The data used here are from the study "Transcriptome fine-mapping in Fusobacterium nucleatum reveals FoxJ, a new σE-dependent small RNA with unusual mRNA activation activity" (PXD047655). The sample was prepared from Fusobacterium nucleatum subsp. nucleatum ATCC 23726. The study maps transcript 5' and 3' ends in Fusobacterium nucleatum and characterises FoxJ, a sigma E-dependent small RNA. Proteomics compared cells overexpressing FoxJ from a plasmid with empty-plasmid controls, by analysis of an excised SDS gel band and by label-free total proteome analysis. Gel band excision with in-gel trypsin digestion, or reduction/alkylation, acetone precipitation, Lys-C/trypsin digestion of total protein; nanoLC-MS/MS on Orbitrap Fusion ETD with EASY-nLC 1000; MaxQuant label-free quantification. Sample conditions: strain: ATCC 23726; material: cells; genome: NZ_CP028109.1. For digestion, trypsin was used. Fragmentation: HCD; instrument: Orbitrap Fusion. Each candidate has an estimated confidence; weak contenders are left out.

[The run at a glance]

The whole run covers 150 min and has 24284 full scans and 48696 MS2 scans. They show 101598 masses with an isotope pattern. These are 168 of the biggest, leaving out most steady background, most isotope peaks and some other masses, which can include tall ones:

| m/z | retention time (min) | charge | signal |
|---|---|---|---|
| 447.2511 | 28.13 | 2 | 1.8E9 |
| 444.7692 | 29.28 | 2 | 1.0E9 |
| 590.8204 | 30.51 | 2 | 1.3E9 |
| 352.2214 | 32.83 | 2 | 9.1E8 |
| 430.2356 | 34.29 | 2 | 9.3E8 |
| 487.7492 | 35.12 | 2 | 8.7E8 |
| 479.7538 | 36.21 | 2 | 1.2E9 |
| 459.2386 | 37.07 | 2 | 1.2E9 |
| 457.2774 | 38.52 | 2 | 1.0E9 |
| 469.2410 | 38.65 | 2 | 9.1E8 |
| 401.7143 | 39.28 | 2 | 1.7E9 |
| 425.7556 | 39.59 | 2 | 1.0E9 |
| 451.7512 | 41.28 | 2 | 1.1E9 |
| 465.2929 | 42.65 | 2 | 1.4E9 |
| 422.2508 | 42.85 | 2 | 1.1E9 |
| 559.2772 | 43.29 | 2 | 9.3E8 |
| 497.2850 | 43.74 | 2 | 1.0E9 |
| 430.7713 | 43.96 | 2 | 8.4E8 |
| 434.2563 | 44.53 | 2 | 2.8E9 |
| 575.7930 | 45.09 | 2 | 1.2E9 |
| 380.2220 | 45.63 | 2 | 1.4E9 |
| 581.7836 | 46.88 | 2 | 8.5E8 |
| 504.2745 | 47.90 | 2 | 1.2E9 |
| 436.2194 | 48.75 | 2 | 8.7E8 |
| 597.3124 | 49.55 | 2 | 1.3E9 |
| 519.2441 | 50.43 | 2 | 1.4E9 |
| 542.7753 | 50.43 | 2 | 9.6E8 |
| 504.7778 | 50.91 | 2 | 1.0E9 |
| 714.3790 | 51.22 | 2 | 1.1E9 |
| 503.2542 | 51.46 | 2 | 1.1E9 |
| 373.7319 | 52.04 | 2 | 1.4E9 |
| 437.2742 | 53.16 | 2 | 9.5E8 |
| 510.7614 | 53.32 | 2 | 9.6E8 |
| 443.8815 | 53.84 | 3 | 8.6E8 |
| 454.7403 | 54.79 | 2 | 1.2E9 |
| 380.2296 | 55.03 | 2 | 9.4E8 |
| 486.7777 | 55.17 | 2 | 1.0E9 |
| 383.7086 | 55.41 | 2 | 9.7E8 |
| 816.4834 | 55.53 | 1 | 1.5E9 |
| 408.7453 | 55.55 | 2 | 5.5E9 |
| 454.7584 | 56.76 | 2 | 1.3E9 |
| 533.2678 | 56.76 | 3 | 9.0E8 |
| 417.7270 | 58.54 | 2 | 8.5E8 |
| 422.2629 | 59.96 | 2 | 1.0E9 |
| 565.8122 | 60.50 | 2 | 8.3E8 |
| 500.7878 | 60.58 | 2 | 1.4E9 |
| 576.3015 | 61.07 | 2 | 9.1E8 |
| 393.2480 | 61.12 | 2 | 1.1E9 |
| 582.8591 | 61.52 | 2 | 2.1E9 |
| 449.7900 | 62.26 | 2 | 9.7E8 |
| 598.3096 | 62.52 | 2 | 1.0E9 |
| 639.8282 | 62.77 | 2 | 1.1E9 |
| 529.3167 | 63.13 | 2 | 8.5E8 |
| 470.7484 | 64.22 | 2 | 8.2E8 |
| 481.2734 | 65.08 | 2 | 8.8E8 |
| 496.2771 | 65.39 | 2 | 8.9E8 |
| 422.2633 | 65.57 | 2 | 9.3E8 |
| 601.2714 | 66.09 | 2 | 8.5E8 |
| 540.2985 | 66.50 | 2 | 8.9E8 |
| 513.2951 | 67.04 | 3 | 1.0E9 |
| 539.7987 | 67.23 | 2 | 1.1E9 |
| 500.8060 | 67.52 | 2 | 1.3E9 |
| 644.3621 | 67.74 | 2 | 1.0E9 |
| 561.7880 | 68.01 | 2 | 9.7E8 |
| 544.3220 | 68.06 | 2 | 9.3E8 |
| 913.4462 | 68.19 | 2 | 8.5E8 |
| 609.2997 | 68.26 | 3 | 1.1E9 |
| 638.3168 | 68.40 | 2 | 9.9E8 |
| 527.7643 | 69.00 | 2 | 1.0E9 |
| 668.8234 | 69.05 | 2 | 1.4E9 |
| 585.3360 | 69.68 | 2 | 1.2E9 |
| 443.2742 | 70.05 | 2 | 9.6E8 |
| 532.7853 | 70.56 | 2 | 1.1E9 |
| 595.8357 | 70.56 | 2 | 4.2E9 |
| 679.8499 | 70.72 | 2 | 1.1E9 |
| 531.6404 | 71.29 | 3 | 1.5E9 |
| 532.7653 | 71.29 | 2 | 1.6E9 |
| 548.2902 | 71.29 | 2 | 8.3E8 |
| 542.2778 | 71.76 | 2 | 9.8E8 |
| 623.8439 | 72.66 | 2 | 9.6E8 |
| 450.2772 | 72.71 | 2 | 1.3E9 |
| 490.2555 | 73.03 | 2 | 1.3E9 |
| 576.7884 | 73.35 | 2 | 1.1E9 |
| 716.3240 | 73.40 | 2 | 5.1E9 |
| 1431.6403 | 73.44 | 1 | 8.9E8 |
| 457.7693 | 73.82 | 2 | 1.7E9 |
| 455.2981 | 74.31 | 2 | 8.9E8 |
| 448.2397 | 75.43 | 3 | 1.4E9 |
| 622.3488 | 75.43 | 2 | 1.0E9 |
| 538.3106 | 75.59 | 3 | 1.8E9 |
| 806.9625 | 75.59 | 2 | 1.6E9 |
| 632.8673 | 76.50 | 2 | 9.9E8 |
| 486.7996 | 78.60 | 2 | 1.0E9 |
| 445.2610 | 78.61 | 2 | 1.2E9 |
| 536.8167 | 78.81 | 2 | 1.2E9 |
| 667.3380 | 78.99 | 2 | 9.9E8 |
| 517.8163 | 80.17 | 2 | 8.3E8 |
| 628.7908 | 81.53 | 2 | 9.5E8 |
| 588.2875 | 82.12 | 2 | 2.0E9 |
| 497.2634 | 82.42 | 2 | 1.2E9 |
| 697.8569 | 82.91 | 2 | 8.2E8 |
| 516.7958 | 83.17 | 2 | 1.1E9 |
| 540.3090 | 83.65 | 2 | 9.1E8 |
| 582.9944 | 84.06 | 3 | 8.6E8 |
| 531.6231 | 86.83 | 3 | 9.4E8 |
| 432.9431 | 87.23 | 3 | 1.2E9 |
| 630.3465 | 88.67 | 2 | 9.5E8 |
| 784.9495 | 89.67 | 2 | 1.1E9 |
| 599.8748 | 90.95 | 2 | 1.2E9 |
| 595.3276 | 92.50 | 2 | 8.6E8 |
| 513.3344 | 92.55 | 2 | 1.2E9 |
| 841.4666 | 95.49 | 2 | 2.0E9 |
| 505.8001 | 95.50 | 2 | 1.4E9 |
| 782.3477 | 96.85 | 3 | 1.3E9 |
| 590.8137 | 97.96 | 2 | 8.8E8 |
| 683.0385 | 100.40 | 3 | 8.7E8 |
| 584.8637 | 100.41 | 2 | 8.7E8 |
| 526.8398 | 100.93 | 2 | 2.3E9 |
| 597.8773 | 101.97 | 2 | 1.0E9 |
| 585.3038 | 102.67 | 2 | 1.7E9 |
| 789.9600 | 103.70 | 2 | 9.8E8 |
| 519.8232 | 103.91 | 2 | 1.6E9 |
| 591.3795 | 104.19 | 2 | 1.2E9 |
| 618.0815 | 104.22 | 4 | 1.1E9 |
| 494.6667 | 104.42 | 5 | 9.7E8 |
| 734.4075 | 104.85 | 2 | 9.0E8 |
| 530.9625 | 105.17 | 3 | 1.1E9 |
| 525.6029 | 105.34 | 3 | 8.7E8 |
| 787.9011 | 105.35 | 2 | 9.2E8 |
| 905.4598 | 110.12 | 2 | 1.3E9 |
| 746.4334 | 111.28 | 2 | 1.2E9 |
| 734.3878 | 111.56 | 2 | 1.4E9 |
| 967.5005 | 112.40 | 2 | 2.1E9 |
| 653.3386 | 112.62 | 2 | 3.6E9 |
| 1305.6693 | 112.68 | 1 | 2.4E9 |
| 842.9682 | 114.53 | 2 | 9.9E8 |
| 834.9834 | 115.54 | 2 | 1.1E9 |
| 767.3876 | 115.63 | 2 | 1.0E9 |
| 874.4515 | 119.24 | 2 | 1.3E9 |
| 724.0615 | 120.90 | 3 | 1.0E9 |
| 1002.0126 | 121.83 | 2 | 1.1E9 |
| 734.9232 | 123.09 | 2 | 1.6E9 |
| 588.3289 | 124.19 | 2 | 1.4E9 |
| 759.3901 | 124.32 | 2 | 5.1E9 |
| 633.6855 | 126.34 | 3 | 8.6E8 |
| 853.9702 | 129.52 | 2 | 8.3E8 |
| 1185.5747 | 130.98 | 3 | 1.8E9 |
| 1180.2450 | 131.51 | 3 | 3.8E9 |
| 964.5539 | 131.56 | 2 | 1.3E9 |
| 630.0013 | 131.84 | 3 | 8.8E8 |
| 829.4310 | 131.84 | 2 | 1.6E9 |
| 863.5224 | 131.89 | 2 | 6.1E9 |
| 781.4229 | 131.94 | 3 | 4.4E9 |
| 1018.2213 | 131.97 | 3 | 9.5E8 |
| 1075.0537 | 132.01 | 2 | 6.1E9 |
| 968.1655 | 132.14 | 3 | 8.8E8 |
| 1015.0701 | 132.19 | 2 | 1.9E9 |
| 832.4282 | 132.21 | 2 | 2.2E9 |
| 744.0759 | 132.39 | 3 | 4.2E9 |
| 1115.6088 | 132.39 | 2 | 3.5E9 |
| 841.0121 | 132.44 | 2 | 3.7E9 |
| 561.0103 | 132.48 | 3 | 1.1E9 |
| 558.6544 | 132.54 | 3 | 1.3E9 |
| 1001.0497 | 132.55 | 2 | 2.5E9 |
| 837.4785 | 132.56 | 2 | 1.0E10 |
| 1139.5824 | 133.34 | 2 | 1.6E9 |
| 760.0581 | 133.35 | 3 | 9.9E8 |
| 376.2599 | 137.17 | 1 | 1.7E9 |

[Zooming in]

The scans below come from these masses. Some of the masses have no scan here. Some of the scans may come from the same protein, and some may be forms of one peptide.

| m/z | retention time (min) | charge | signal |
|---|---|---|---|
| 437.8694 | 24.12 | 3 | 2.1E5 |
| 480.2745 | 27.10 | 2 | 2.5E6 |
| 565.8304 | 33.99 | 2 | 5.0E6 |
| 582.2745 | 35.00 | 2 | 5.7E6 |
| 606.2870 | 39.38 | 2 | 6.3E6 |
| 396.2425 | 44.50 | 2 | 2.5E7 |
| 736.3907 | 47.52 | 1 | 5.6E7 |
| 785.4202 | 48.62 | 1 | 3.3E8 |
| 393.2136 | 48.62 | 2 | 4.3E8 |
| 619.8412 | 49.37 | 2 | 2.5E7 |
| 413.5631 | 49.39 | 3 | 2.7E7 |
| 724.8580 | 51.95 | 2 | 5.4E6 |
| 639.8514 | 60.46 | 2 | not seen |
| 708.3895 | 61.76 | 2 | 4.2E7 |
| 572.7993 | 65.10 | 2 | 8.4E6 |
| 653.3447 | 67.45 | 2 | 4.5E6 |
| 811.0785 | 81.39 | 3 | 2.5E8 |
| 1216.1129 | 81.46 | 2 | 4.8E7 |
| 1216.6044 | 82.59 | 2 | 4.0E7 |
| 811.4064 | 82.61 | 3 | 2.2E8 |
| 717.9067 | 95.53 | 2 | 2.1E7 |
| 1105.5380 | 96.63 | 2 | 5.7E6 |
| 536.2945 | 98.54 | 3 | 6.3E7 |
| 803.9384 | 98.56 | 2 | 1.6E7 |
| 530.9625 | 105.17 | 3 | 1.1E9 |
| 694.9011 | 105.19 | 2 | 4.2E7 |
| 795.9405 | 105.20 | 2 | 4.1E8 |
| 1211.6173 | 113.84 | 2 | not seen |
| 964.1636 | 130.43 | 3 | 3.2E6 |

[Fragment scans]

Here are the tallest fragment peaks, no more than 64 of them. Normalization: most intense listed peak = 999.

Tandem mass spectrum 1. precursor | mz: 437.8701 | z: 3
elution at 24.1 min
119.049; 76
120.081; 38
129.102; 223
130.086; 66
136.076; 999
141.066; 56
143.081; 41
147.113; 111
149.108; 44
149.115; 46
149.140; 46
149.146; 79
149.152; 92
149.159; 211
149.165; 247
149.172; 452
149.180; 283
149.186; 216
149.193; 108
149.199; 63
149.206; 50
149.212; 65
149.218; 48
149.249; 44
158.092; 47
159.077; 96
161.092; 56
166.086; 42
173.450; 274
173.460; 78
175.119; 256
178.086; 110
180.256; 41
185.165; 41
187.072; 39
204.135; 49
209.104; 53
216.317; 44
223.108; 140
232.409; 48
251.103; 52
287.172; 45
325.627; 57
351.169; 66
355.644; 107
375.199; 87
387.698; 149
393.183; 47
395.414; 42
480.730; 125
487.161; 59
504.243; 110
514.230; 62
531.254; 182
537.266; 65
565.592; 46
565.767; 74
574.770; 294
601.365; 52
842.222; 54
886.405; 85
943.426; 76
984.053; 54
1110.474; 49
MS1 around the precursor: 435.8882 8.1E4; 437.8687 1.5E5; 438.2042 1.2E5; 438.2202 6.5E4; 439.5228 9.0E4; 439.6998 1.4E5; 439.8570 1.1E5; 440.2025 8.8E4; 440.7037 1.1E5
Sequences that fit:
1. YSTGENREAER [99%]
Labelled peaks:
m/z 136.076: imm. Y
m/z 574.770: y10++
m/z 175.119: y1
m/z 531.254: y9++
m/z 387.698: y6++
m/z 223.108: a2
m/z 480.730: y8++
m/z 504.243: y4
m/z 375.199: y3
m/z 886.405: y7-NH3
m/z 943.426: y8-NH3
m/z 565.767: y10-H2O++
m/z 251.103: b2
m/z 158.092: y1-NH3

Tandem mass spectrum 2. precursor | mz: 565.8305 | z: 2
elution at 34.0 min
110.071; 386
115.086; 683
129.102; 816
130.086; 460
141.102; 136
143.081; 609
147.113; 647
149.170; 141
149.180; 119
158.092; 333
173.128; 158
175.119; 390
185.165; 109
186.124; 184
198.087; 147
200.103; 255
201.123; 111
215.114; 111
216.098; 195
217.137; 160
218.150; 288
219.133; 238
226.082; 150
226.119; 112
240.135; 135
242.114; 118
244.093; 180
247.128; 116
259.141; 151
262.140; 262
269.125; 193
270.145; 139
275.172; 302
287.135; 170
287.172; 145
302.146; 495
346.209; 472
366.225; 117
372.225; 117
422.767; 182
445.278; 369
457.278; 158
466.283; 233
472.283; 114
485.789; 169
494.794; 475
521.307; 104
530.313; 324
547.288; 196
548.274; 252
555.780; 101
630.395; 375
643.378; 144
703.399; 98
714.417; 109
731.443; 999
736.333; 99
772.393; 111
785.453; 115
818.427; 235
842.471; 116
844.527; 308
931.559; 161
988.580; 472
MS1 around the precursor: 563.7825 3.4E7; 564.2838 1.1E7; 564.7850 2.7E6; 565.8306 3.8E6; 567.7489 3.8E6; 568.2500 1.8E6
Sequences that fit:
1. AAGSLTK[Carbamidomethyl]VAGAK [90%]
Labelled peaks:
m/z 731.443: y7
m/z 129.102: y1-H2O
m/z 115.086: a2
m/z 147.113: y1
m/z 143.081: b2
m/z 494.794: y10++
m/z 346.209: y4
m/z 988.580: y10
m/z 130.086: y1-NH3
m/z 630.395: y6
m/z 445.278: y5
m/z 530.313: y11++
m/z 844.527: y8
m/z 275.172: y3
m/z 218.150: y2
m/z 200.103: b3
m/z 466.283: y9++
m/z 216.098: internal AGS
m/z 269.125: b4-H2O
m/z 422.767: y8++
m/z 287.135: b4
m/z 485.789: y10-H2O++
m/z 931.559: y9
m/z 457.278: y9-H2O++
m/z 259.141: a4
m/z 198.087: internal AGS-H2O
m/z 287.172: internal TK[Carbamidomethyl]
m/z 366.225: y7++
m/z 785.453: b8
m/z 201.123: y2-NH3
m/z 714.417: y7-NH3
m/z 521.307: y11-H2O++

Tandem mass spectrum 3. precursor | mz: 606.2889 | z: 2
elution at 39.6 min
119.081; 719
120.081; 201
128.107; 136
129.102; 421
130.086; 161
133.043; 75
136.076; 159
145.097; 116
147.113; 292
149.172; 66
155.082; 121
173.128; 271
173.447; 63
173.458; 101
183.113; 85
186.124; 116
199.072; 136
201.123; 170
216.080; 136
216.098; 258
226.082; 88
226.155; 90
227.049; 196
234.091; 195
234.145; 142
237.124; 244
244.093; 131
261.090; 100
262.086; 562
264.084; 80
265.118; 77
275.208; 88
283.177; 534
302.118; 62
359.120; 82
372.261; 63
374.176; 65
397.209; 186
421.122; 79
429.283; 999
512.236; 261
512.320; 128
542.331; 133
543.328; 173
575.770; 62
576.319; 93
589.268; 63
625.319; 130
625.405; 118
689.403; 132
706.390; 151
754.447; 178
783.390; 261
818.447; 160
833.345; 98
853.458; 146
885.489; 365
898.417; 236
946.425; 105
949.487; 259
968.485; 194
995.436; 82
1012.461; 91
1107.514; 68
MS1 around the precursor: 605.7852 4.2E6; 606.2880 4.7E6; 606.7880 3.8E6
Sequences that fit:
1. NEDFYNGPKK [99%]
Labelled peaks:
m/z 429.283: y4
m/z 283.177: internal GPK
m/z 129.102: y1-H2O
m/z 147.113: y1
m/z 216.098: a2
m/z 120.081: imm. F
m/z 968.485: y8
m/z 543.328: y5
m/z 130.086: y1-NH3
m/z 136.076: imm. Y
m/z 706.390: y6
m/z 853.458: y7
m/z 244.093: b2
m/z 226.082: b2-H2O
m/z 275.208: y2
m/z 359.120: b3
m/z 372.261: y3
Likely interfering peptide: TC[Carbamidomethyl]MELM[Oxidation]PGKK [z=2] - b2 262.086, y5 576.319, y6 689.403, y7 818.447, y8 949.487

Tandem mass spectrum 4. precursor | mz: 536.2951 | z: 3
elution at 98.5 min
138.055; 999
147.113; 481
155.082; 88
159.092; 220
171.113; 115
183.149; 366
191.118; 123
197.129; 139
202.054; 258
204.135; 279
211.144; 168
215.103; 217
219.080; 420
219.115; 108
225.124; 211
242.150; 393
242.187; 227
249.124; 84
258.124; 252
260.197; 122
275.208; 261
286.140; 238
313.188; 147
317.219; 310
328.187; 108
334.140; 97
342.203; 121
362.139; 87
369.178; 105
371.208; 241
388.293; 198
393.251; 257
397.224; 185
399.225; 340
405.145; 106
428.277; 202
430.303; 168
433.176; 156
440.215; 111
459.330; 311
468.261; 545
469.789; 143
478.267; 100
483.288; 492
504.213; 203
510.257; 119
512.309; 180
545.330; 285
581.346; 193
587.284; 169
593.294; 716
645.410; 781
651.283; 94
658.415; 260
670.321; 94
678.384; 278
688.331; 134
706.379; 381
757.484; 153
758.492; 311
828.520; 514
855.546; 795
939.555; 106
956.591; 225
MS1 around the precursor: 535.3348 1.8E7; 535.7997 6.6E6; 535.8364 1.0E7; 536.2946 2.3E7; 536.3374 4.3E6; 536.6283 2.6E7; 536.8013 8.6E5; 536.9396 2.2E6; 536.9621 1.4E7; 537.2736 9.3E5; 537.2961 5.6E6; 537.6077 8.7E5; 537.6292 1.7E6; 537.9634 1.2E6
Sequences that fit:
1. AM[Oxidation]VDAFTPIWALKK [99%]
Labelled peaks:
m/z 855.546: y7
m/z 645.410: y5
m/z 468.261: internal PIWA
m/z 147.113: y1
m/z 219.080: b2
m/z 758.492: y6
m/z 459.330: y4
m/z 275.208: y2
m/z 371.208: internal IWA
m/z 286.140: internal VDA
m/z 956.591: y8
m/z 159.092: imm. W
m/z 504.213: b5
m/z 428.277: y7++
m/z 388.293: y3
m/z 581.346: internal PIWAL
m/z 397.224: internal PIW
m/z 587.284: b6-CH4SO
m/z 433.176: b4
m/z 688.331: b7-CH4SO
m/z 440.215: b5-CH4SO
m/z 369.178: b4-CH4SO
m/z 334.140: internal DAF
m/z 651.283: b6
m/z 155.082: b2-CH4SO
m/z 362.139: internal M[Oxidation]VD
Likely interfering peptide: IQAVLDILGK [z=2] - y2 204.135, b2 242.150, b3 313.188, y3 317.219, y4 430.303, y5 545.330, y6 658.415, y7 757.484, y8 828.520

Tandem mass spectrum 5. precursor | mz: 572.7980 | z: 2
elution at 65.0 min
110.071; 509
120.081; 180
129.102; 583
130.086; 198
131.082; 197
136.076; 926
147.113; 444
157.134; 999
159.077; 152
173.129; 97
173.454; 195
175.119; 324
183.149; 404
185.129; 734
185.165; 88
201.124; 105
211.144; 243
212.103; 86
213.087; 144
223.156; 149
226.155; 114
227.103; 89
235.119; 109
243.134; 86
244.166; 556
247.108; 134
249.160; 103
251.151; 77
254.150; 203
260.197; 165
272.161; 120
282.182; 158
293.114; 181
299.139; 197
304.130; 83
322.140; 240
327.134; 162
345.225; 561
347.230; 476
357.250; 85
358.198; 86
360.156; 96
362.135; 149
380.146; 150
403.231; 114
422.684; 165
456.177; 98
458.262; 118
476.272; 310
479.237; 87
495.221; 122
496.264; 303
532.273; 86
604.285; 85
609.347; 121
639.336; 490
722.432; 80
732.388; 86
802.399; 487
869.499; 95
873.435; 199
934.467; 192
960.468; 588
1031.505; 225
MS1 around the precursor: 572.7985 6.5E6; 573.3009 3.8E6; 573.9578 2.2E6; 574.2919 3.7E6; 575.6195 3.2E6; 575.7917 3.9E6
Sequences that fit:
1. LASAYYESLK [99%]
Labelled peaks:
m/z 157.134: a2
m/z 136.076: imm. Y
m/z 185.129: b2
m/z 960.468: y8
m/z 129.102: y1-H2O
m/z 244.166: a3
m/z 639.336: y5
m/z 802.399: y6
m/z 347.230: y3
m/z 147.113: y1
m/z 476.272: y4
m/z 322.140: internal SAY
m/z 1031.505: y9
m/z 254.150: b3-H2O
m/z 873.435: y7
m/z 130.086: y1-NH3
m/z 131.082: internal AS-CO
m/z 299.139: internal YY-CO
m/z 293.114: internal YE
m/z 260.197: y2
m/z 327.134: internal YY
m/z 159.077: internal AS
m/z 380.146: internal YES
m/z 362.135: internal YES-H2O
m/z 272.161: b3
m/z 458.262: y4-H2O
m/z 201.124: internal SL
m/z 456.177: internal YYE
m/z 173.129: internal SL-CO
m/z 304.130: internal SAY-H2O

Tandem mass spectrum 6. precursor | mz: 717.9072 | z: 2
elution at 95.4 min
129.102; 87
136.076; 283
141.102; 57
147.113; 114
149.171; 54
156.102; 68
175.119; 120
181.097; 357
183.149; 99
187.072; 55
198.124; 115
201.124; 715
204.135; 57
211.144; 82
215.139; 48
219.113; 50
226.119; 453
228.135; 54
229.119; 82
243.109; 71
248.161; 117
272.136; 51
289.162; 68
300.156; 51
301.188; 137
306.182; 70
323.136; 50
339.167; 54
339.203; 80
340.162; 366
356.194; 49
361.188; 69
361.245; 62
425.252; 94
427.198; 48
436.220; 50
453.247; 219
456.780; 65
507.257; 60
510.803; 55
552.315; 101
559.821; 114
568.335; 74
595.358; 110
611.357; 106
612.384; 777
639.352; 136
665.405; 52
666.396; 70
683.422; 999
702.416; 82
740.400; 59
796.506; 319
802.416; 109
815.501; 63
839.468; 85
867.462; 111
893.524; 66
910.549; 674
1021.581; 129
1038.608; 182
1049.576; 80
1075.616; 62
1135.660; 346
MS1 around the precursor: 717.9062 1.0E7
Sequences that fit:
1. ADLPQNIAPLLNR [99%]
Labelled peaks:
m/z 683.422: y6
m/z 612.384: y5
m/z 201.124: internal DL-CO
m/z 910.549: y8
m/z 226.119: internal PQ
m/z 340.162: internal PQN
m/z 1135.660: y10
m/z 796.506: y7
m/z 453.247: internal LPQN
m/z 1038.608: y9
m/z 1021.581: y9-NH3
m/z 175.119: y1
m/z 198.124: internal PQ-CO
m/z 559.821: y10-NH3++
m/z 595.358: y5-NH3
m/z 183.149: internal LP-CO
m/z 211.144: internal LP
m/z 229.119: internal DL
m/z 339.203: internal LPQ
m/z 568.335: y10++
m/z 243.109: internal QN
m/z 666.396: y6-NH3
m/z 289.162: y2
m/z 893.524: y8-NH3
m/z 507.257: b5-H2O
m/z 187.072: b2
m/z 228.135: internal NI
m/z 272.136: y2-NH3
m/z 300.156: b3
m/z 356.194: internal QNI

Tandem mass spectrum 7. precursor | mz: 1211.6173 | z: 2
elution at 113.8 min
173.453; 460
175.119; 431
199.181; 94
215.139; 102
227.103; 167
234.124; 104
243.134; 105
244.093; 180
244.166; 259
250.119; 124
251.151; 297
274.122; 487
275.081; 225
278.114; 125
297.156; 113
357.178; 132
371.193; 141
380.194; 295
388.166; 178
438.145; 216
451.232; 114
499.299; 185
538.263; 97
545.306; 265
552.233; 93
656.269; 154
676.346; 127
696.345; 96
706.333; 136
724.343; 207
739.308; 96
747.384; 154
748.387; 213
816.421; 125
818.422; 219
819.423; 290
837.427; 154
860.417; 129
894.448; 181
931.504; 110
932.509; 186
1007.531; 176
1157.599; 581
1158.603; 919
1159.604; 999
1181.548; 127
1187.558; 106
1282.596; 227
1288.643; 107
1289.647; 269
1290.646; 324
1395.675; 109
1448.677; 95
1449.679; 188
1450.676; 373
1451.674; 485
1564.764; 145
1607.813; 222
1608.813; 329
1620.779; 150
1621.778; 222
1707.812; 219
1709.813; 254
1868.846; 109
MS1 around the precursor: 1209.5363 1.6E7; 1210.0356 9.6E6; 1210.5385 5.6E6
Sequences that fit:
1. IHEASWIGLPEGAWDTITTVPK picked at isotope +1 [90%]
Labelled peaks:
m/z 1290.646: b12
m/z 251.151: b2
m/z 380.194: b3
m/z 819.423: b7-H2O
m/z 244.166: y2
m/z 724.343: b6
m/z 894.448: b8
m/z 1007.531: b9
m/z 837.427: b7
m/z 706.333: b6-H2O
m/z 451.232: b4
m/z 538.263: b5
m/z 696.345: a6

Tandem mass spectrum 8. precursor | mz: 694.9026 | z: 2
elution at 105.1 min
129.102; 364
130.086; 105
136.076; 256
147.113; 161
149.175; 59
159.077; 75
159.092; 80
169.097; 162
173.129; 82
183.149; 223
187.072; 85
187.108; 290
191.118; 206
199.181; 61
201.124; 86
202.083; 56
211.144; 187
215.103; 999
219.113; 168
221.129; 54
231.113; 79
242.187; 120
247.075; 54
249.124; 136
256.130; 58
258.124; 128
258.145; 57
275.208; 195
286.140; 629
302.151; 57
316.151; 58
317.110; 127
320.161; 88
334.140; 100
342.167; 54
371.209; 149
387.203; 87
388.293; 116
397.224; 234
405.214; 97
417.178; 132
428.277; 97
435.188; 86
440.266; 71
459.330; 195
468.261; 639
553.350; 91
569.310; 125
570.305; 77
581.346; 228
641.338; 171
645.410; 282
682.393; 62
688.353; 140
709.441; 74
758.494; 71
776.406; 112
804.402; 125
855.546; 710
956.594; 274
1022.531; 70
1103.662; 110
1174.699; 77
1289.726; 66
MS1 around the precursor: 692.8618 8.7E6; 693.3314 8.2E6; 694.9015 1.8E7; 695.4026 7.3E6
Against scan 4, this peptide measures about 218.07 Da lighter. Recurring here: that scan's y2, y3, y4, y5, y6, y7, y7++ and y8. Moved by the same mass: scan 4's b4 to 215.103 (b2 here), b5 to 286.140 (b3 here).
Sequences that fit:
1. VDAFTPIWALKK [99%]
Labelled peaks:
m/z 215.103: b2
m/z 855.546: y7
m/z 468.261: internal PIWA
m/z 286.140: b3
m/z 129.102: y1-H2O
m/z 187.108: a2
m/z 645.410: y5
m/z 956.594: y8
m/z 397.224: internal PIW
m/z 581.346: internal PIWAL
m/z 183.149: internal PI-CO
m/z 191.118: internal AF-CO
m/z 275.208: y2
m/z 459.330: y4
m/z 211.144: internal PI
m/z 219.113: internal AF
m/z 147.113: y1
m/z 371.209: internal IWA
m/z 249.124: internal FT
m/z 258.124: internal WA
m/z 242.187: internal LK
m/z 388.293: y3
m/z 1103.662: y9
m/z 130.086: y1-NH3
m/z 334.140: internal DAF
m/z 428.277: y7++
m/z 320.161: internal AFT
m/z 435.188: internal DAFT
m/z 187.072: internal DA
m/z 159.092: imm. W
m/z 231.113: internal FT-H2O
m/z 1174.699: y10
m/z 159.077: internal DA-CO
m/z 709.441: internal PIWALK
m/z 758.494: y6
m/z 1289.726: y11
m/z 258.145: a3
m/z 302.151: internal AFT-H2O
m/z 221.129: internal FT-CO

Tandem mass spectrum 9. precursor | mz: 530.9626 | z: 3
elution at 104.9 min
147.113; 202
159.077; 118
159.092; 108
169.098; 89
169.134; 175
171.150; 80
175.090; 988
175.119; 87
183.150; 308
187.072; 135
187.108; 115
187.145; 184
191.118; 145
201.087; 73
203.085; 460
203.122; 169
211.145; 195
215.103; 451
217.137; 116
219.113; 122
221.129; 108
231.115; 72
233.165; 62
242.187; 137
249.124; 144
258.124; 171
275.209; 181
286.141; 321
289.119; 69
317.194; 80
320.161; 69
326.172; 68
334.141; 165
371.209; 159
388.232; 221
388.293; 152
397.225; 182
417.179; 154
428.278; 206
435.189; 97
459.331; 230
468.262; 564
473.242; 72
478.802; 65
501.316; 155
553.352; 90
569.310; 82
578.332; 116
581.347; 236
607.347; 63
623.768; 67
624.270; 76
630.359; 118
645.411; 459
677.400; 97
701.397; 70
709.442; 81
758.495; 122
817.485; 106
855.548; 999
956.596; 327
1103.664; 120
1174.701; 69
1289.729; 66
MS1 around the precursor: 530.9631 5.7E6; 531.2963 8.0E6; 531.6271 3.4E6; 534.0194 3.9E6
Compared with scan 4, this peptide measures about 16.00 Da lighter. Recurring here: scan 4's y2, y3, y4, y5, y6, y7, y7++ and y8. Shifted by that mass: that scan's b2 to 203.085, b4 to 417.179.
Sequences that fit:
1. AMVDAFTPIWALKK [99%]
Labelled peaks:
m/z 855.548: y7
m/z 175.090: a2
m/z 468.262: internal PIWA
m/z 203.085: b2
m/z 645.411: y5
m/z 215.103: internal VD
m/z 956.596: y8
m/z 286.141: internal VDA
m/z 183.150: internal PI-CO
m/z 581.347: internal PIWAL
m/z 459.331: y4
m/z 428.278: y7++
m/z 147.113: y1
m/z 211.145: internal PI
m/z 397.225: internal PIW
m/z 275.209: y2
m/z 258.124: internal WA
m/z 334.141: internal DAF
m/z 371.209: internal IWA
m/z 417.179: b4
m/z 388.293: y3
m/z 191.118: internal AF-CO
m/z 249.124: internal FT
m/z 242.187: internal LK
m/z 187.072: internal DA
m/z 219.113: internal AF
m/z 758.495: y6
m/z 1103.664: y9
m/z 159.077: internal DA-CO
m/z 187.108: internal VD-CO
m/z 159.092: imm. W
m/z 221.129: internal FT-CO
m/z 435.189: internal DAFT
m/z 709.442: internal PIWALK
m/z 231.115: internal FT-H2O
m/z 1174.701: y10
m/z 320.161: internal AFT
m/z 1289.729: y11
m/z 478.802: y8++

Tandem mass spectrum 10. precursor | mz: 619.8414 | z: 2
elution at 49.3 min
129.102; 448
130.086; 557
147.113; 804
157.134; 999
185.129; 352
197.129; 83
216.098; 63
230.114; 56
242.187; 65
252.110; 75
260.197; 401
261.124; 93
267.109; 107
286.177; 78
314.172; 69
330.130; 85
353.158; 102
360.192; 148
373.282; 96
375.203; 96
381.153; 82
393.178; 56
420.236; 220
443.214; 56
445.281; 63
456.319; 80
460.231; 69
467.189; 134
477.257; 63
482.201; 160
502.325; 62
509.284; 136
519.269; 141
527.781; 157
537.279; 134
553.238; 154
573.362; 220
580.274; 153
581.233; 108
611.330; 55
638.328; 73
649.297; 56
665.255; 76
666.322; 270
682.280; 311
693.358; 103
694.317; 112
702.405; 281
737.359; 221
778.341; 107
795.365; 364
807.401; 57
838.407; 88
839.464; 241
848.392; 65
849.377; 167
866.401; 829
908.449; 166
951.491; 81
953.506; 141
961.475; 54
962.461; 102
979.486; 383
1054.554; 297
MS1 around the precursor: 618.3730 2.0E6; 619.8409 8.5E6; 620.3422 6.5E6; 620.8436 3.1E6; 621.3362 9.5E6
Sequences that fit:
1. AITNHEAELIK [99%]
Labelled peaks:
m/z 157.134: a2
m/z 866.401: b8
m/z 147.113: y1
m/z 130.086: y1-NH3
m/z 129.102: y1-H2O
m/z 260.197: y2
m/z 979.486: b9
m/z 185.129: b2
m/z 1054.554: y9
m/z 702.405: y6
m/z 666.322: b6
m/z 839.464: y7
m/z 737.359: b7
m/z 420.236: y7++
m/z 573.362: y5
m/z 849.377: b8-NH3
m/z 482.201: internal TNHE
m/z 527.781: y9++
m/z 953.506: y8
m/z 519.269: b5-H2O
m/z 509.284: a5
m/z 467.189: internal HEAE
m/z 537.279: b5
m/z 267.109: internal HE
m/z 353.158: internal TNH
m/z 962.461: b9-NH3
m/z 373.282: y3
m/z 838.407: a8
m/z 330.130: internal EAE
m/z 381.153: internal NHE
m/z 951.491: a9
m/z 286.177: b3
m/z 252.110: internal NH
m/z 638.328: a6
m/z 314.172: internal AEL
m/z 242.187: y2-H2O
m/z 848.392: b8-H2O
m/z 477.257: y8++
m/z 216.098: internal TN
m/z 502.325: y4
m/z 443.214: internal EAEL
m/z 649.297: b6-NH3
m/z 611.330: parent-NH3++
m/z 961.475: b9-H2O

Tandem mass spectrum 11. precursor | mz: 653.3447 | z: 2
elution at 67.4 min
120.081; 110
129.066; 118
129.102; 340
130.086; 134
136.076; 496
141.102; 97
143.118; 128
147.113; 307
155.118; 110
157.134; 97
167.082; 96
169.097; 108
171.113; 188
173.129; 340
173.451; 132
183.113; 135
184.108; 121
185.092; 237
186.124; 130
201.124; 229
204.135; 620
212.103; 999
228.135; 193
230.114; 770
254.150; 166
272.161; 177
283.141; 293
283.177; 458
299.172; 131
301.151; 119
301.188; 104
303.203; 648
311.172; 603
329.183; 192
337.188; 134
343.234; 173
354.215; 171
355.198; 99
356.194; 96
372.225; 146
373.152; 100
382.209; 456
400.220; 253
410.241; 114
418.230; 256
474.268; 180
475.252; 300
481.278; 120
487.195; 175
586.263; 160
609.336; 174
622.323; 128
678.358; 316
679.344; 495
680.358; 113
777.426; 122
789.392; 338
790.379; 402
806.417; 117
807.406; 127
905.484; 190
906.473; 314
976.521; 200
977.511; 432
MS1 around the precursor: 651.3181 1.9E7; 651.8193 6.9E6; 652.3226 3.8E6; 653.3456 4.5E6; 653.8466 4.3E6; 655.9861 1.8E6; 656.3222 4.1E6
Sequences that fit:
1. GATVAVQGFGN[Deamidated]VGK [99%]
Labelled peaks:
m/z 212.103: b3-H2O
m/z 230.114: b3
m/z 303.203: y3
m/z 204.135: y2
m/z 311.172: b4-H2O
m/z 679.344: y7
m/z 382.209: b5-H2O
m/z 977.511: y10
m/z 790.379: y8-NH3
m/z 129.102: y1-H2O
m/z 173.129: internal TV-CO
m/z 906.473: y9
m/z 147.113: y1
m/z 475.252: y5
m/z 418.230: y4
m/z 400.220: b5
m/z 201.124: internal TV
m/z 228.135: internal VQ
m/z 329.183: b4
m/z 171.113: internal VA
m/z 272.161: internal ATV
m/z 609.336: b7-H2O
m/z 254.150: internal ATV-H2O
m/z 372.225: a5
m/z 183.113: internal TV-H2O
m/z 130.086: y1-NH3
m/z 299.172: internal AVQ
m/z 186.124: y2-H2O
m/z 622.323: y6
m/z 143.118: internal VA-CO
m/z 807.406: y8
m/z 481.278: b6-H2O
m/z 129.066: b2
m/z 120.081: imm. F
m/z 301.188: a4
m/z 356.194: internal AVQG

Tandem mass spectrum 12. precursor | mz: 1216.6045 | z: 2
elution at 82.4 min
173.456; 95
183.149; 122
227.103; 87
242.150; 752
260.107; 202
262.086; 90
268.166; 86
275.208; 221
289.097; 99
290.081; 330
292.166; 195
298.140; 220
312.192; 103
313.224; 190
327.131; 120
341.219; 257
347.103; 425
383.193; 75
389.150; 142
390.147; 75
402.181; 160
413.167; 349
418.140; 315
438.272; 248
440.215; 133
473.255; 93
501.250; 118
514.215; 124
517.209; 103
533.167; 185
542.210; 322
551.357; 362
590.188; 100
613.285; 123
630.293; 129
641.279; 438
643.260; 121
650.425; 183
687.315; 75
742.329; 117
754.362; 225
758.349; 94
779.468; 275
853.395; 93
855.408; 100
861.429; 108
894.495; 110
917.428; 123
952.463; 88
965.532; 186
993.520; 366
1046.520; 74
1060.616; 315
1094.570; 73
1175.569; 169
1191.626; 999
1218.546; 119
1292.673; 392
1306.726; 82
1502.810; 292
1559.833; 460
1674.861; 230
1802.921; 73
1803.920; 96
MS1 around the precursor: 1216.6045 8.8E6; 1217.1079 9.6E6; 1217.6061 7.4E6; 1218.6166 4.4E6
Sequences that fit:
1. AGIVC[Carbamidomethyl]EGAN[Deamidated]GPITPEADEVLYKK [99%]
Labelled peaks:
m/z 1191.626: y10
m/z 242.150: b3
m/z 1559.833: y14
m/z 641.279: internal PEADEV
m/z 347.103: internal C[Carbamidomethyl]EG
m/z 1292.673: y11
m/z 551.357: y4
m/z 413.167: internal PEAD
m/z 290.081: internal C[Carbamidomethyl]E
m/z 542.210: internal PEADE
m/z 418.140: internal C[Carbamidomethyl]EGA
m/z 1502.810: y13
m/z 779.468: y6
m/z 341.219: b4
m/z 438.272: y3
m/z 1674.861: y15
m/z 275.208: y2
m/z 298.140: internal PEA
m/z 260.107: internal VC[Carbamidomethyl]
m/z 292.166: internal YK
m/z 313.224: a4
m/z 965.532: y8
m/z 650.425: y5
m/z 389.150: internal VC[Carbamidomethyl]E
m/z 630.293: b6
m/z 501.250: b5
m/z 894.495: y7
m/z 312.192: internal PIT
m/z 1803.920: y17 isotope
m/z 758.349: b8
m/z 473.255: a5
m/z 262.086: internal C[Carbamidomethyl]E-CO
m/z 227.103: internal PE
m/z 268.166: internal GPI
m/z 383.193: internal N[Deamidated]GPI
m/z 687.315: b7
m/z 1802.921: y17
m/z 1094.570: y9

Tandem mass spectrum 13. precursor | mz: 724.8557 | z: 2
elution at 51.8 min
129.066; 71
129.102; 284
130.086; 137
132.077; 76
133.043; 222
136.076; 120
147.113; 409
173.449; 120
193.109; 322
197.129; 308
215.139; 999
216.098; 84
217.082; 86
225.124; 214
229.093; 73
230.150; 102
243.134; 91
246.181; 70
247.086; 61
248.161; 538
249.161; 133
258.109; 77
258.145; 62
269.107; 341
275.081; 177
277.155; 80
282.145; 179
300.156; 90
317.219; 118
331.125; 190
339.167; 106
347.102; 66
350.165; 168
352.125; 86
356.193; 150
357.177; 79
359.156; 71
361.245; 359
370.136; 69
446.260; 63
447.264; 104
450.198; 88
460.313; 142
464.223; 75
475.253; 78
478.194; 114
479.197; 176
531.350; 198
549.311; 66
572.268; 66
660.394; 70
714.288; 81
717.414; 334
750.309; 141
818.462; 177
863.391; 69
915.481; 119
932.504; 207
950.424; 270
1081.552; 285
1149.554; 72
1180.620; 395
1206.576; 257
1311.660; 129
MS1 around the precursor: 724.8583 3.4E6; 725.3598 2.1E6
Sequences that fit:
1. EIGGC[Carbamidomethyl]NTGEAVITK [99%]
Labelled peaks:
m/z 215.139: a2
m/z 248.161: y2
m/z 147.113: y1
m/z 361.245: y3
m/z 717.414: y7
m/z 129.102: y1-H2O
m/z 1206.576: y12
m/z 133.043: imm. C(cam)
m/z 225.124: b2-H2O
m/z 932.504: y9
m/z 531.350: y5
m/z 282.145: b3-H2O
m/z 275.081: internal C[Carbamidomethyl]N
m/z 818.462: y8
m/z 460.313: y4
m/z 130.086: y1-NH3
m/z 915.481: y9-NH3
m/z 339.167: b4-H2O
m/z 230.150: y2-H2O
m/z 243.134: b2
m/z 300.156: b3
m/z 714.288: b7-H2O
m/z 357.177: b4
m/z 258.109: internal GEA
m/z 1149.554: y11
m/z 359.156: internal TGEA
m/z 660.394: y6
m/z 247.086: internal C[Carbamidomethyl]N-CO
Likely interfering peptide: GTGGNISIC[Carbamidomethyl]DAEQK [z=2] - b3 216.098, y4 475.253, y6 750.309, y7 863.391, y8 950.424

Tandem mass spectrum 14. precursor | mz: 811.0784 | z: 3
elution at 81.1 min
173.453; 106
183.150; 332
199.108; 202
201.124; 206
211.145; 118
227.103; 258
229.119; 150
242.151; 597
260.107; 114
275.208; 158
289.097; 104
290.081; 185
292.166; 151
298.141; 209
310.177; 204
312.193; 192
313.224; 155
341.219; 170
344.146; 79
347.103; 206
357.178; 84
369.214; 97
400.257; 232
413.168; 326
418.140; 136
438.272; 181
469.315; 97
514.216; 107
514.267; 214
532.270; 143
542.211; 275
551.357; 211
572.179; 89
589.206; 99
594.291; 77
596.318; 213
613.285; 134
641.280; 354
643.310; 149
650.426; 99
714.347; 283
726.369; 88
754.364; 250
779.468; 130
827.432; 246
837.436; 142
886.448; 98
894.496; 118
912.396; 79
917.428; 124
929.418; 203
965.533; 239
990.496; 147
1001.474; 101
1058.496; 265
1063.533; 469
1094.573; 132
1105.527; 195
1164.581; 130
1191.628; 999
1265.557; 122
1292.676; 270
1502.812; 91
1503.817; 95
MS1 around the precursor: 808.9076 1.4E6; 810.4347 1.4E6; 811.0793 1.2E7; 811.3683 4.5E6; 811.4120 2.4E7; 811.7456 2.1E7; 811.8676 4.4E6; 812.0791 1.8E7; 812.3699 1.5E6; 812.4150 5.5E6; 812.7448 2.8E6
Compared with scan 12, the neutral mass is about 0.98 Da lighter. Recurring here: scan 12's y5, y6, y7, y8, y9, y10, y11 and y13.
Sequences that fit:
1. AGIVC[Carbamidomethyl]EGANGPITPEADEVLYKK [99%]
Labelled peaks:
m/z 1191.628: y10
m/z 242.151: b3
m/z 641.280: internal PEADEV
m/z 413.168: internal PEAD
m/z 542.211: internal PEADE
m/z 1292.676: y11
m/z 965.533: y8
m/z 596.318: y10++
m/z 551.357: y4
m/z 298.141: internal PEA
m/z 347.103: internal C[Carbamidomethyl]EG
m/z 929.418: b10
m/z 312.193: internal PIT
m/z 438.272: y3
m/z 341.219: b4
m/z 275.208: y2
m/z 313.224: a4
m/z 837.436: y15++
m/z 418.140: internal C[Carbamidomethyl]EGA
m/z 1094.573: y9
m/z 779.468: y6
m/z 894.496: y7
m/z 650.426: y5
m/z 369.214: internal GPIT
m/z 1503.817: y13 isotope
m/z 1502.812: y13
m/z 912.396: b10-NH3
m/z 344.146: internal DEV

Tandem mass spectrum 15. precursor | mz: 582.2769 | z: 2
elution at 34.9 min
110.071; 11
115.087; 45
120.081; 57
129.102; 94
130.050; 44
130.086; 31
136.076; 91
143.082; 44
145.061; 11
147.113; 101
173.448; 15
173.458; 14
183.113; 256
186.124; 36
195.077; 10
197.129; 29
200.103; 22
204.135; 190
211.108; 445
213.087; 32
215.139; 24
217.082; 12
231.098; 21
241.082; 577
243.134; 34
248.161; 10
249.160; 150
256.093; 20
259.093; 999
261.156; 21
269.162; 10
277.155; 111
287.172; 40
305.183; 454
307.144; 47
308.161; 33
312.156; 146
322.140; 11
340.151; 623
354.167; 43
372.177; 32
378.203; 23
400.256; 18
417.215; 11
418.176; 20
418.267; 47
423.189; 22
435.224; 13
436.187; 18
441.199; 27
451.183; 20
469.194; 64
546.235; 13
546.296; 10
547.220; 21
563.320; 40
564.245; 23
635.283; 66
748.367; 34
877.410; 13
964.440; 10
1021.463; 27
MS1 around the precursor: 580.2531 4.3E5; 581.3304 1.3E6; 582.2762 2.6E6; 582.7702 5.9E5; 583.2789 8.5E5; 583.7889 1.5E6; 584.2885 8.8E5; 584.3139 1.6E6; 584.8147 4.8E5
Sequences that fit:
1. AAGSELAQEC[Carbamidomethyl]K [90%]
Labelled peaks:
m/z 147.113: y1
m/z 129.102: y1-H2O
m/z 635.283: y5
m/z 307.144: y2
m/z 115.087: a2
m/z 143.082: b2
m/z 748.367: y6
m/z 130.086: y1-NH3
m/z 1021.463: y9
m/z 564.245: y4
m/z 200.103: b3
m/z 547.220: y4-NH3
m/z 418.176: y3-H2O
m/z 436.187: y3
m/z 877.410: y7
m/z 546.235: y4-H2O
m/z 964.440: y8

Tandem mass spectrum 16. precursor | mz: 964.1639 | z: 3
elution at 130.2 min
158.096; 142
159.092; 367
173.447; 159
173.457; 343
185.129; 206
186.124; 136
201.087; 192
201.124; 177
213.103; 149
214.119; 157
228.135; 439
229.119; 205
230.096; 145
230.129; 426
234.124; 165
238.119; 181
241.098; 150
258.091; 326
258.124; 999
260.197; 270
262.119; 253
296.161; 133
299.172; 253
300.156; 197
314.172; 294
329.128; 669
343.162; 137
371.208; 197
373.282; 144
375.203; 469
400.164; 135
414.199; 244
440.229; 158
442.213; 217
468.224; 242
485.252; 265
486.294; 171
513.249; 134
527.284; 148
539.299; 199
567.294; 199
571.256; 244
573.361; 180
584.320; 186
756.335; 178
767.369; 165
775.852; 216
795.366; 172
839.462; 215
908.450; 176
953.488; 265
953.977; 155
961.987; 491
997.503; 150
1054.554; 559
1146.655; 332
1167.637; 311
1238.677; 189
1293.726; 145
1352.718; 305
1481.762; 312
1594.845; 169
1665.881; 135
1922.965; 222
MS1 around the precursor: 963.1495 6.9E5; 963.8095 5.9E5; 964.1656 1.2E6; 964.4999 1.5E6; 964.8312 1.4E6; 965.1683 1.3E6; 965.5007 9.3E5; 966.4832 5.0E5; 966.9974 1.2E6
Compared with scan 10, the neutral mass is about 1651.80 Da heavier. The peaks in common include scan 10's y2, y3, y5, y7 and y9.
Sequences that fit:
1. WALNVEAIAPC[Carbamidomethyl]ALENAITNHEAELIK [99%]
Labelled peaks:
m/z 258.124: b2
m/z 329.128: internal APC[Carbamidomethyl]
m/z 1054.554: y9
m/z 961.987: y17++
m/z 228.135: internal LN
m/z 230.129: a2
m/z 159.092: imm. W
m/z 258.091: internal PC[Carbamidomethyl]
m/z 1481.762: y13
m/z 1167.637: y10
m/z 1352.718: y12
m/z 314.172: internal EAI
m/z 260.197: y2
m/z 485.252: b4
m/z 299.172: internal ALN
m/z 414.199: internal NVEA
m/z 571.256: internal PC[Carbamidomethyl]ALE
m/z 468.224: b4-NH3
m/z 1922.965: y17
m/z 442.213: internal IAPC[Carbamidomethyl]
m/z 839.462: y7
m/z 185.129: internal AL
m/z 229.119: internal VE
m/z 567.294: b5-NH3
m/z 371.208: b3
m/z 300.156: internal VEA
m/z 201.087: internal EA
m/z 1238.677: y11
m/z 584.320: b5
m/z 573.361: y5
m/z 201.124: internal VE-CO
m/z 1594.845: y14
m/z 767.369: b7-NH3
m/z 214.119: internal NV
m/z 997.503: y18++
m/z 230.096: internal PC[Carbamidomethyl]-CO
m/z 373.282: y3
m/z 343.162: internal NVE
m/z 186.124: internal NV-CO
m/z 400.164: internal APC[Carbamidomethyl]A
m/z 1665.881: y15
m/z 296.161: internal EAI-H2O

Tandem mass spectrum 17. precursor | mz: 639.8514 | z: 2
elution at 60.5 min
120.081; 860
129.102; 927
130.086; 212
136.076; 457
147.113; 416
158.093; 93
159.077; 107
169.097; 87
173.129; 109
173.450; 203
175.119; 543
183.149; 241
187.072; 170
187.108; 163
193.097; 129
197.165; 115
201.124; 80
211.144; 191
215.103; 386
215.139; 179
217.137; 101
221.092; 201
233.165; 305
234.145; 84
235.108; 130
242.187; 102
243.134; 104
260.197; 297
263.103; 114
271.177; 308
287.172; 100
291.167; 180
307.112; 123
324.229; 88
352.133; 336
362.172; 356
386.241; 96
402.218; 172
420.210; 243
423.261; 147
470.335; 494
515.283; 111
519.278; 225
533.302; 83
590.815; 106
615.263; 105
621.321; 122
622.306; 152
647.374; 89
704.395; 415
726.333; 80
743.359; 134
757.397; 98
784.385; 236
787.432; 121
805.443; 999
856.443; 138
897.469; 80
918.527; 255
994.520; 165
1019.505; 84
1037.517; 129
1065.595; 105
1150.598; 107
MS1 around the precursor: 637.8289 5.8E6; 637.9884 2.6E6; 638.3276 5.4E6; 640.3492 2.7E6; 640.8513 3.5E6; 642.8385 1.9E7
Sequences that fit:
1. KLEEENLYLK [99%]
Labelled peaks:
m/z 129.102: y1-H2O
m/z 136.076: imm. Y
m/z 147.113: y1
m/z 260.197: y2
m/z 420.210: b7-NH3++
m/z 130.086: y1-NH3
m/z 423.261: y3
m/z 856.443: b7
m/z 743.359: b6
m/z 1037.517: y8
m/z 1150.598: y9
m/z 242.187: b2
m/z 1019.505: b8
m/z 726.333: b6-NH3
Likely interfering peptide: VDFITGKVEGSK [z=2] - b2 215.103, y2 234.145, y3 291.167, b3 362.172, y5 519.278, y6 647.374, y7 704.395, y8 805.443, y9 918.527, y10 1065.595

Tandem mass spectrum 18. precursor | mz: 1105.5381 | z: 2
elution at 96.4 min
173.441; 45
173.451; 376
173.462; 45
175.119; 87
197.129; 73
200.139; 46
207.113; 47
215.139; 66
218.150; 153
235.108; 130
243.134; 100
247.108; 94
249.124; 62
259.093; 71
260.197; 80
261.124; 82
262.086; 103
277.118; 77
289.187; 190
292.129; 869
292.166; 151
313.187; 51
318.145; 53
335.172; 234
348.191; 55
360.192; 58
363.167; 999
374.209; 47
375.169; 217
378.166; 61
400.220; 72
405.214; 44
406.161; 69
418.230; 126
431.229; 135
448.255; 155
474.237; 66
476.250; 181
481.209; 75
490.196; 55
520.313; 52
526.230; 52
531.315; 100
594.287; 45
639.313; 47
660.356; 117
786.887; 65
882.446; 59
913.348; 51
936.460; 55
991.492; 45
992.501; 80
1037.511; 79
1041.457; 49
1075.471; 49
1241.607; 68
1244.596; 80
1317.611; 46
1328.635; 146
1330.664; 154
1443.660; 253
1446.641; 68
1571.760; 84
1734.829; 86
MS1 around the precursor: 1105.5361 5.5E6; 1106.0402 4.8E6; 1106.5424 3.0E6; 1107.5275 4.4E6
Sequences that fit:
1. GAYAIYKDSGFTFEELEAAK [99%]
Labelled peaks:
m/z 363.167: b4
m/z 292.129: b3
m/z 1443.660: y13
m/z 335.172: a4
m/z 289.187: y3
m/z 476.250: b5
m/z 448.255: a5
m/z 218.150: y2
m/z 292.166: internal YK
m/z 1328.635: y12
m/z 235.108: internal AY
m/z 418.230: y4
m/z 660.356: y6
m/z 531.315: y5
m/z 243.134: internal EL
m/z 1734.829: y15
m/z 1571.760: y14
m/z 1037.511: y9
m/z 277.118: internal FE
m/z 400.220: y4-H2O
m/z 259.093: internal EE
m/z 406.161: internal FEE
m/z 1241.607: y11
m/z 215.139: internal EL-CO
m/z 249.124: internal FT
m/z 378.166: internal TFE
m/z 348.191: internal YAI
m/z 936.460: y8
m/z 207.113: internal AY-CO
m/z 639.313: b6
m/z 200.139: y2-H2O

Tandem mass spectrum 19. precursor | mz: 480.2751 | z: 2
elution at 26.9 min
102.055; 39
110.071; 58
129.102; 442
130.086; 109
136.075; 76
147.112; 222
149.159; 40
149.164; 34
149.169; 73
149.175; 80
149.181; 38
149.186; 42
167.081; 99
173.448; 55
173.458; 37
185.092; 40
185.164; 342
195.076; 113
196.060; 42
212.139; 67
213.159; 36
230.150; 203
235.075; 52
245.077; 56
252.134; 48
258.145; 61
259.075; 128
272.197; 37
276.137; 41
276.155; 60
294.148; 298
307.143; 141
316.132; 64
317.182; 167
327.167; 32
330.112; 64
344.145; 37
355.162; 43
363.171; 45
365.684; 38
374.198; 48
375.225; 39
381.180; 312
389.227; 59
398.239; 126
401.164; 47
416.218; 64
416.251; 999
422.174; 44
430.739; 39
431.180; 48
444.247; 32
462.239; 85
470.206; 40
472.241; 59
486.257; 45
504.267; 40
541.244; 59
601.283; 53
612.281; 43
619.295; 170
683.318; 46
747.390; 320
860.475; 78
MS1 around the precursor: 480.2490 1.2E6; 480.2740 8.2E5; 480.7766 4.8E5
Sequences that fit:
1. VIKDEVEK [99%]
Labelled peaks:
m/z 129.102: y1-H2O
m/z 185.164: a2
m/z 747.390: y6
m/z 147.112: y1
m/z 619.295: y5
m/z 130.086: y1-NH3
m/z 860.475: y7
m/z 258.145: y2-H2O
m/z 276.155: y2
m/z 472.241: internal KDEV
m/z 601.283: y5-H2O
m/z 374.198: y6++
m/z 486.257: y4-H2O
m/z 504.267: y4
m/z 430.739: y7++
m/z 375.225: y3
m/z 102.055: imm. E
m/z 365.684: y6-NH3++
m/z 344.145: internal DEV
m/z 213.159: b2
Likely interfering peptide: EM[Oxidation]AAAYC[Carbamidomethyl]K [z=2] - y2 307.143, y3 470.206, y4 541.244, y5 612.281, y6 683.318

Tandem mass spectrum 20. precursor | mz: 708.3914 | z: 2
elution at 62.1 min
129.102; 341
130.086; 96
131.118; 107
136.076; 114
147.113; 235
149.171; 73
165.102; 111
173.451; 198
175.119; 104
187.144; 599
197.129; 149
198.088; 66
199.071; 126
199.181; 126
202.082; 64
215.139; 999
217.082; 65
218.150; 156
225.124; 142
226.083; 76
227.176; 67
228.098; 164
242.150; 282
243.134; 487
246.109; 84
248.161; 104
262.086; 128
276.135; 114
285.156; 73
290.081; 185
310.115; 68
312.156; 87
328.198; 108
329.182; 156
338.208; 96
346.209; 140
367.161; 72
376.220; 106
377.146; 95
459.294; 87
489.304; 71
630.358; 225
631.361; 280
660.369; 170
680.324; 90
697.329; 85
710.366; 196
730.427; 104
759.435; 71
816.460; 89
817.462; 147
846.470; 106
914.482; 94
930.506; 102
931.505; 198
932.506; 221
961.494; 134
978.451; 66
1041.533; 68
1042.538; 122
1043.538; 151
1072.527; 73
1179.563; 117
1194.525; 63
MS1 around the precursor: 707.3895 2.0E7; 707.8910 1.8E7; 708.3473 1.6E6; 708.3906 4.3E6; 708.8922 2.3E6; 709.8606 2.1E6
Sequences that fit: no peptide assigned
Some peaks fit a peptide that may have been co-isolated: EIIQNSVGNLQAK [z=2] - y1 147.113, y2 218.150, b2 243.134, y3 346.209, y4 459.294, y6 630.358, y8 816.460, y9 930.506

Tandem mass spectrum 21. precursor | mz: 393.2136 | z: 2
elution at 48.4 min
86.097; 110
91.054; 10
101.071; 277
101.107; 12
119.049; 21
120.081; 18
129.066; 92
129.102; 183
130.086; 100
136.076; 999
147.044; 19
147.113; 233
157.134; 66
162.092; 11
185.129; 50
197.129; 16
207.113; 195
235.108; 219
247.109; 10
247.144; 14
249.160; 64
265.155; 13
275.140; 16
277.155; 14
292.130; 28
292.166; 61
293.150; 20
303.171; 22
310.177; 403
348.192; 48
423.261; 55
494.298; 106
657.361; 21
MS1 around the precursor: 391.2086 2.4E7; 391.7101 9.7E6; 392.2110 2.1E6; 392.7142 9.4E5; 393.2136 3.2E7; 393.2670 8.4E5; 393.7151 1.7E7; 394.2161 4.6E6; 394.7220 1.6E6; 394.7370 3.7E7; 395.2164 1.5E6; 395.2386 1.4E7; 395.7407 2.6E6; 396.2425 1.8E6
Relative to scan 18, this peptide measures about 1424.65 Da lighter. Shared peaks include that scan's b3. Moved by the same mass: scan 18's y14 to 147.113 (y1 here), y15 to 310.177 (y2 here).
Sequences that fit:
1. GAYAIYK [99%]
Labelled peaks:
m/z 136.076: imm. Y
m/z 310.177: y2
m/z 101.071: a2
m/z 147.113: y1
m/z 235.108: internal AY
m/z 207.113: internal AY-CO
m/z 129.102: y1-H2O
m/z 86.097: imm. L/I
m/z 494.298: y4
m/z 130.086: y1-NH3
m/z 129.066: b2
m/z 157.134: internal AI-CO
m/z 249.160: internal IY-CO
m/z 292.166: y2-H2O
m/z 423.261: y3
m/z 185.129: internal AI
m/z 348.192: internal YAI
m/z 292.130: b3
m/z 657.361: y5
m/z 293.150: y2-NH3
m/z 277.155: internal IY
m/z 101.107: imm. K

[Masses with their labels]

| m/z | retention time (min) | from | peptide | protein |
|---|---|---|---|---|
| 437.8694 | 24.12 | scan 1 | YSTGENREAER | FN1951 |
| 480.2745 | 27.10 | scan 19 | VIKDEVEK | Uncharacterized protein (D5RA57) |
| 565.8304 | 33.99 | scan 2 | AAGSLTK[Carbamidomethyl]VAGAK | gluD |
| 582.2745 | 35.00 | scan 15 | AAGSELAQEC[Carbamidomethyl]K | FN1951 |
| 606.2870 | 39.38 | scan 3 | NEDFYNGPKK | Uncharacterized protein (D5RA57) |
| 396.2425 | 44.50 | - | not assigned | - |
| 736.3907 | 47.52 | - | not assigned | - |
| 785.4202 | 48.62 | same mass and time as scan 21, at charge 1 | GAYAIYK | gluD |
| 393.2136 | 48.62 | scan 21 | GAYAIYK | gluD |
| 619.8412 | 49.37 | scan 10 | AITNHEAELIK | gluD |
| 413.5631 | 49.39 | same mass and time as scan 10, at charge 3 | AITNHEAELIK | gluD |
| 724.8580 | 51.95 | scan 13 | EIGGC[Carbamidomethyl]NTGEAVITK | FN1951 |
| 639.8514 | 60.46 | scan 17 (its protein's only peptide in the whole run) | KLEEENLYLK | IS3 family transposase (A0ABN5J6S8) (rests on one peptide) |
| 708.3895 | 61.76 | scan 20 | not assigned | - |
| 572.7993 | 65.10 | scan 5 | LASAYYESLK | FN1951 |
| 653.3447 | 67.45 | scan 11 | GATVAVQGFGN[Deamidated]VGK | gluD |
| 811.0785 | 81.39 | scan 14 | AGIVC[Carbamidomethyl]EGANGPITPEADEVLYKK | gluD |
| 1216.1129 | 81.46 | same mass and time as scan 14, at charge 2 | AGIVC[Carbamidomethyl]EGANGPITPEADEVLYKK | gluD |
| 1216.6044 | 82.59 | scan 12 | AGIVC[Carbamidomethyl]EGAN[Deamidated]GPITPEADEVLYKK | gluD |
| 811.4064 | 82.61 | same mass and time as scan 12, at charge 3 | AGIVC[Carbamidomethyl]EGAN[Deamidated]GPITPEADEVLYKK | gluD |
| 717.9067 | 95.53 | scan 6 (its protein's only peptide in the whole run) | ADLPQNIAPLLNR | nhaC (rests on one peptide) |
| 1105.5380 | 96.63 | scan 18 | GAYAIYKDSGFTFEELEAAK | gluD |
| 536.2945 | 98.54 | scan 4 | AM[Oxidation]VDAFTPIWALKK | gluD |
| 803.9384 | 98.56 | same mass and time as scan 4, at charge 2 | AM[Oxidation]VDAFTPIWALKK | gluD |
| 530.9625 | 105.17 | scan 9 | AMVDAFTPIWALKK | gluD |
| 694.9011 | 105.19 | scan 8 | VDAFTPIWALKK | gluD |
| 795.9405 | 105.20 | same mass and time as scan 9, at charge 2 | AMVDAFTPIWALKK | gluD |
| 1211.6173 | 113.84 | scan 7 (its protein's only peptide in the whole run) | IHEASWIGLPEGAWDTITTVPK picked at isotope +1 | pyrP (rests on one peptide) |
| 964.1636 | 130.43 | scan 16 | WALNVEAIAPC[Carbamidomethyl]ALENAITNHEAELIK | gluD |

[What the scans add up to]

- Scans 1, 5, 13 and 15: 4 peptides of Uncharacterized protein FN1951 (FN1951, Q8RHQ2). These scans cover residues 43-67 and 84-104 of its 175 residues.
- Scans 2, 4, 8, 9, 10, 11, 12, 14, 16, 18 and 21: 9 peptides of Glutamate dehydrogenase (gluD, D5RE87). These scans cover residues 212-225, 249-280, 288-336 and 379-392 of its 425 residues.
- Scans 3 and 19: 2 peptides of Uncharacterized protein (HMPREF0397_0092, D5RA57). These scans cover residues 76-85 and 161-168 of its 261 residues.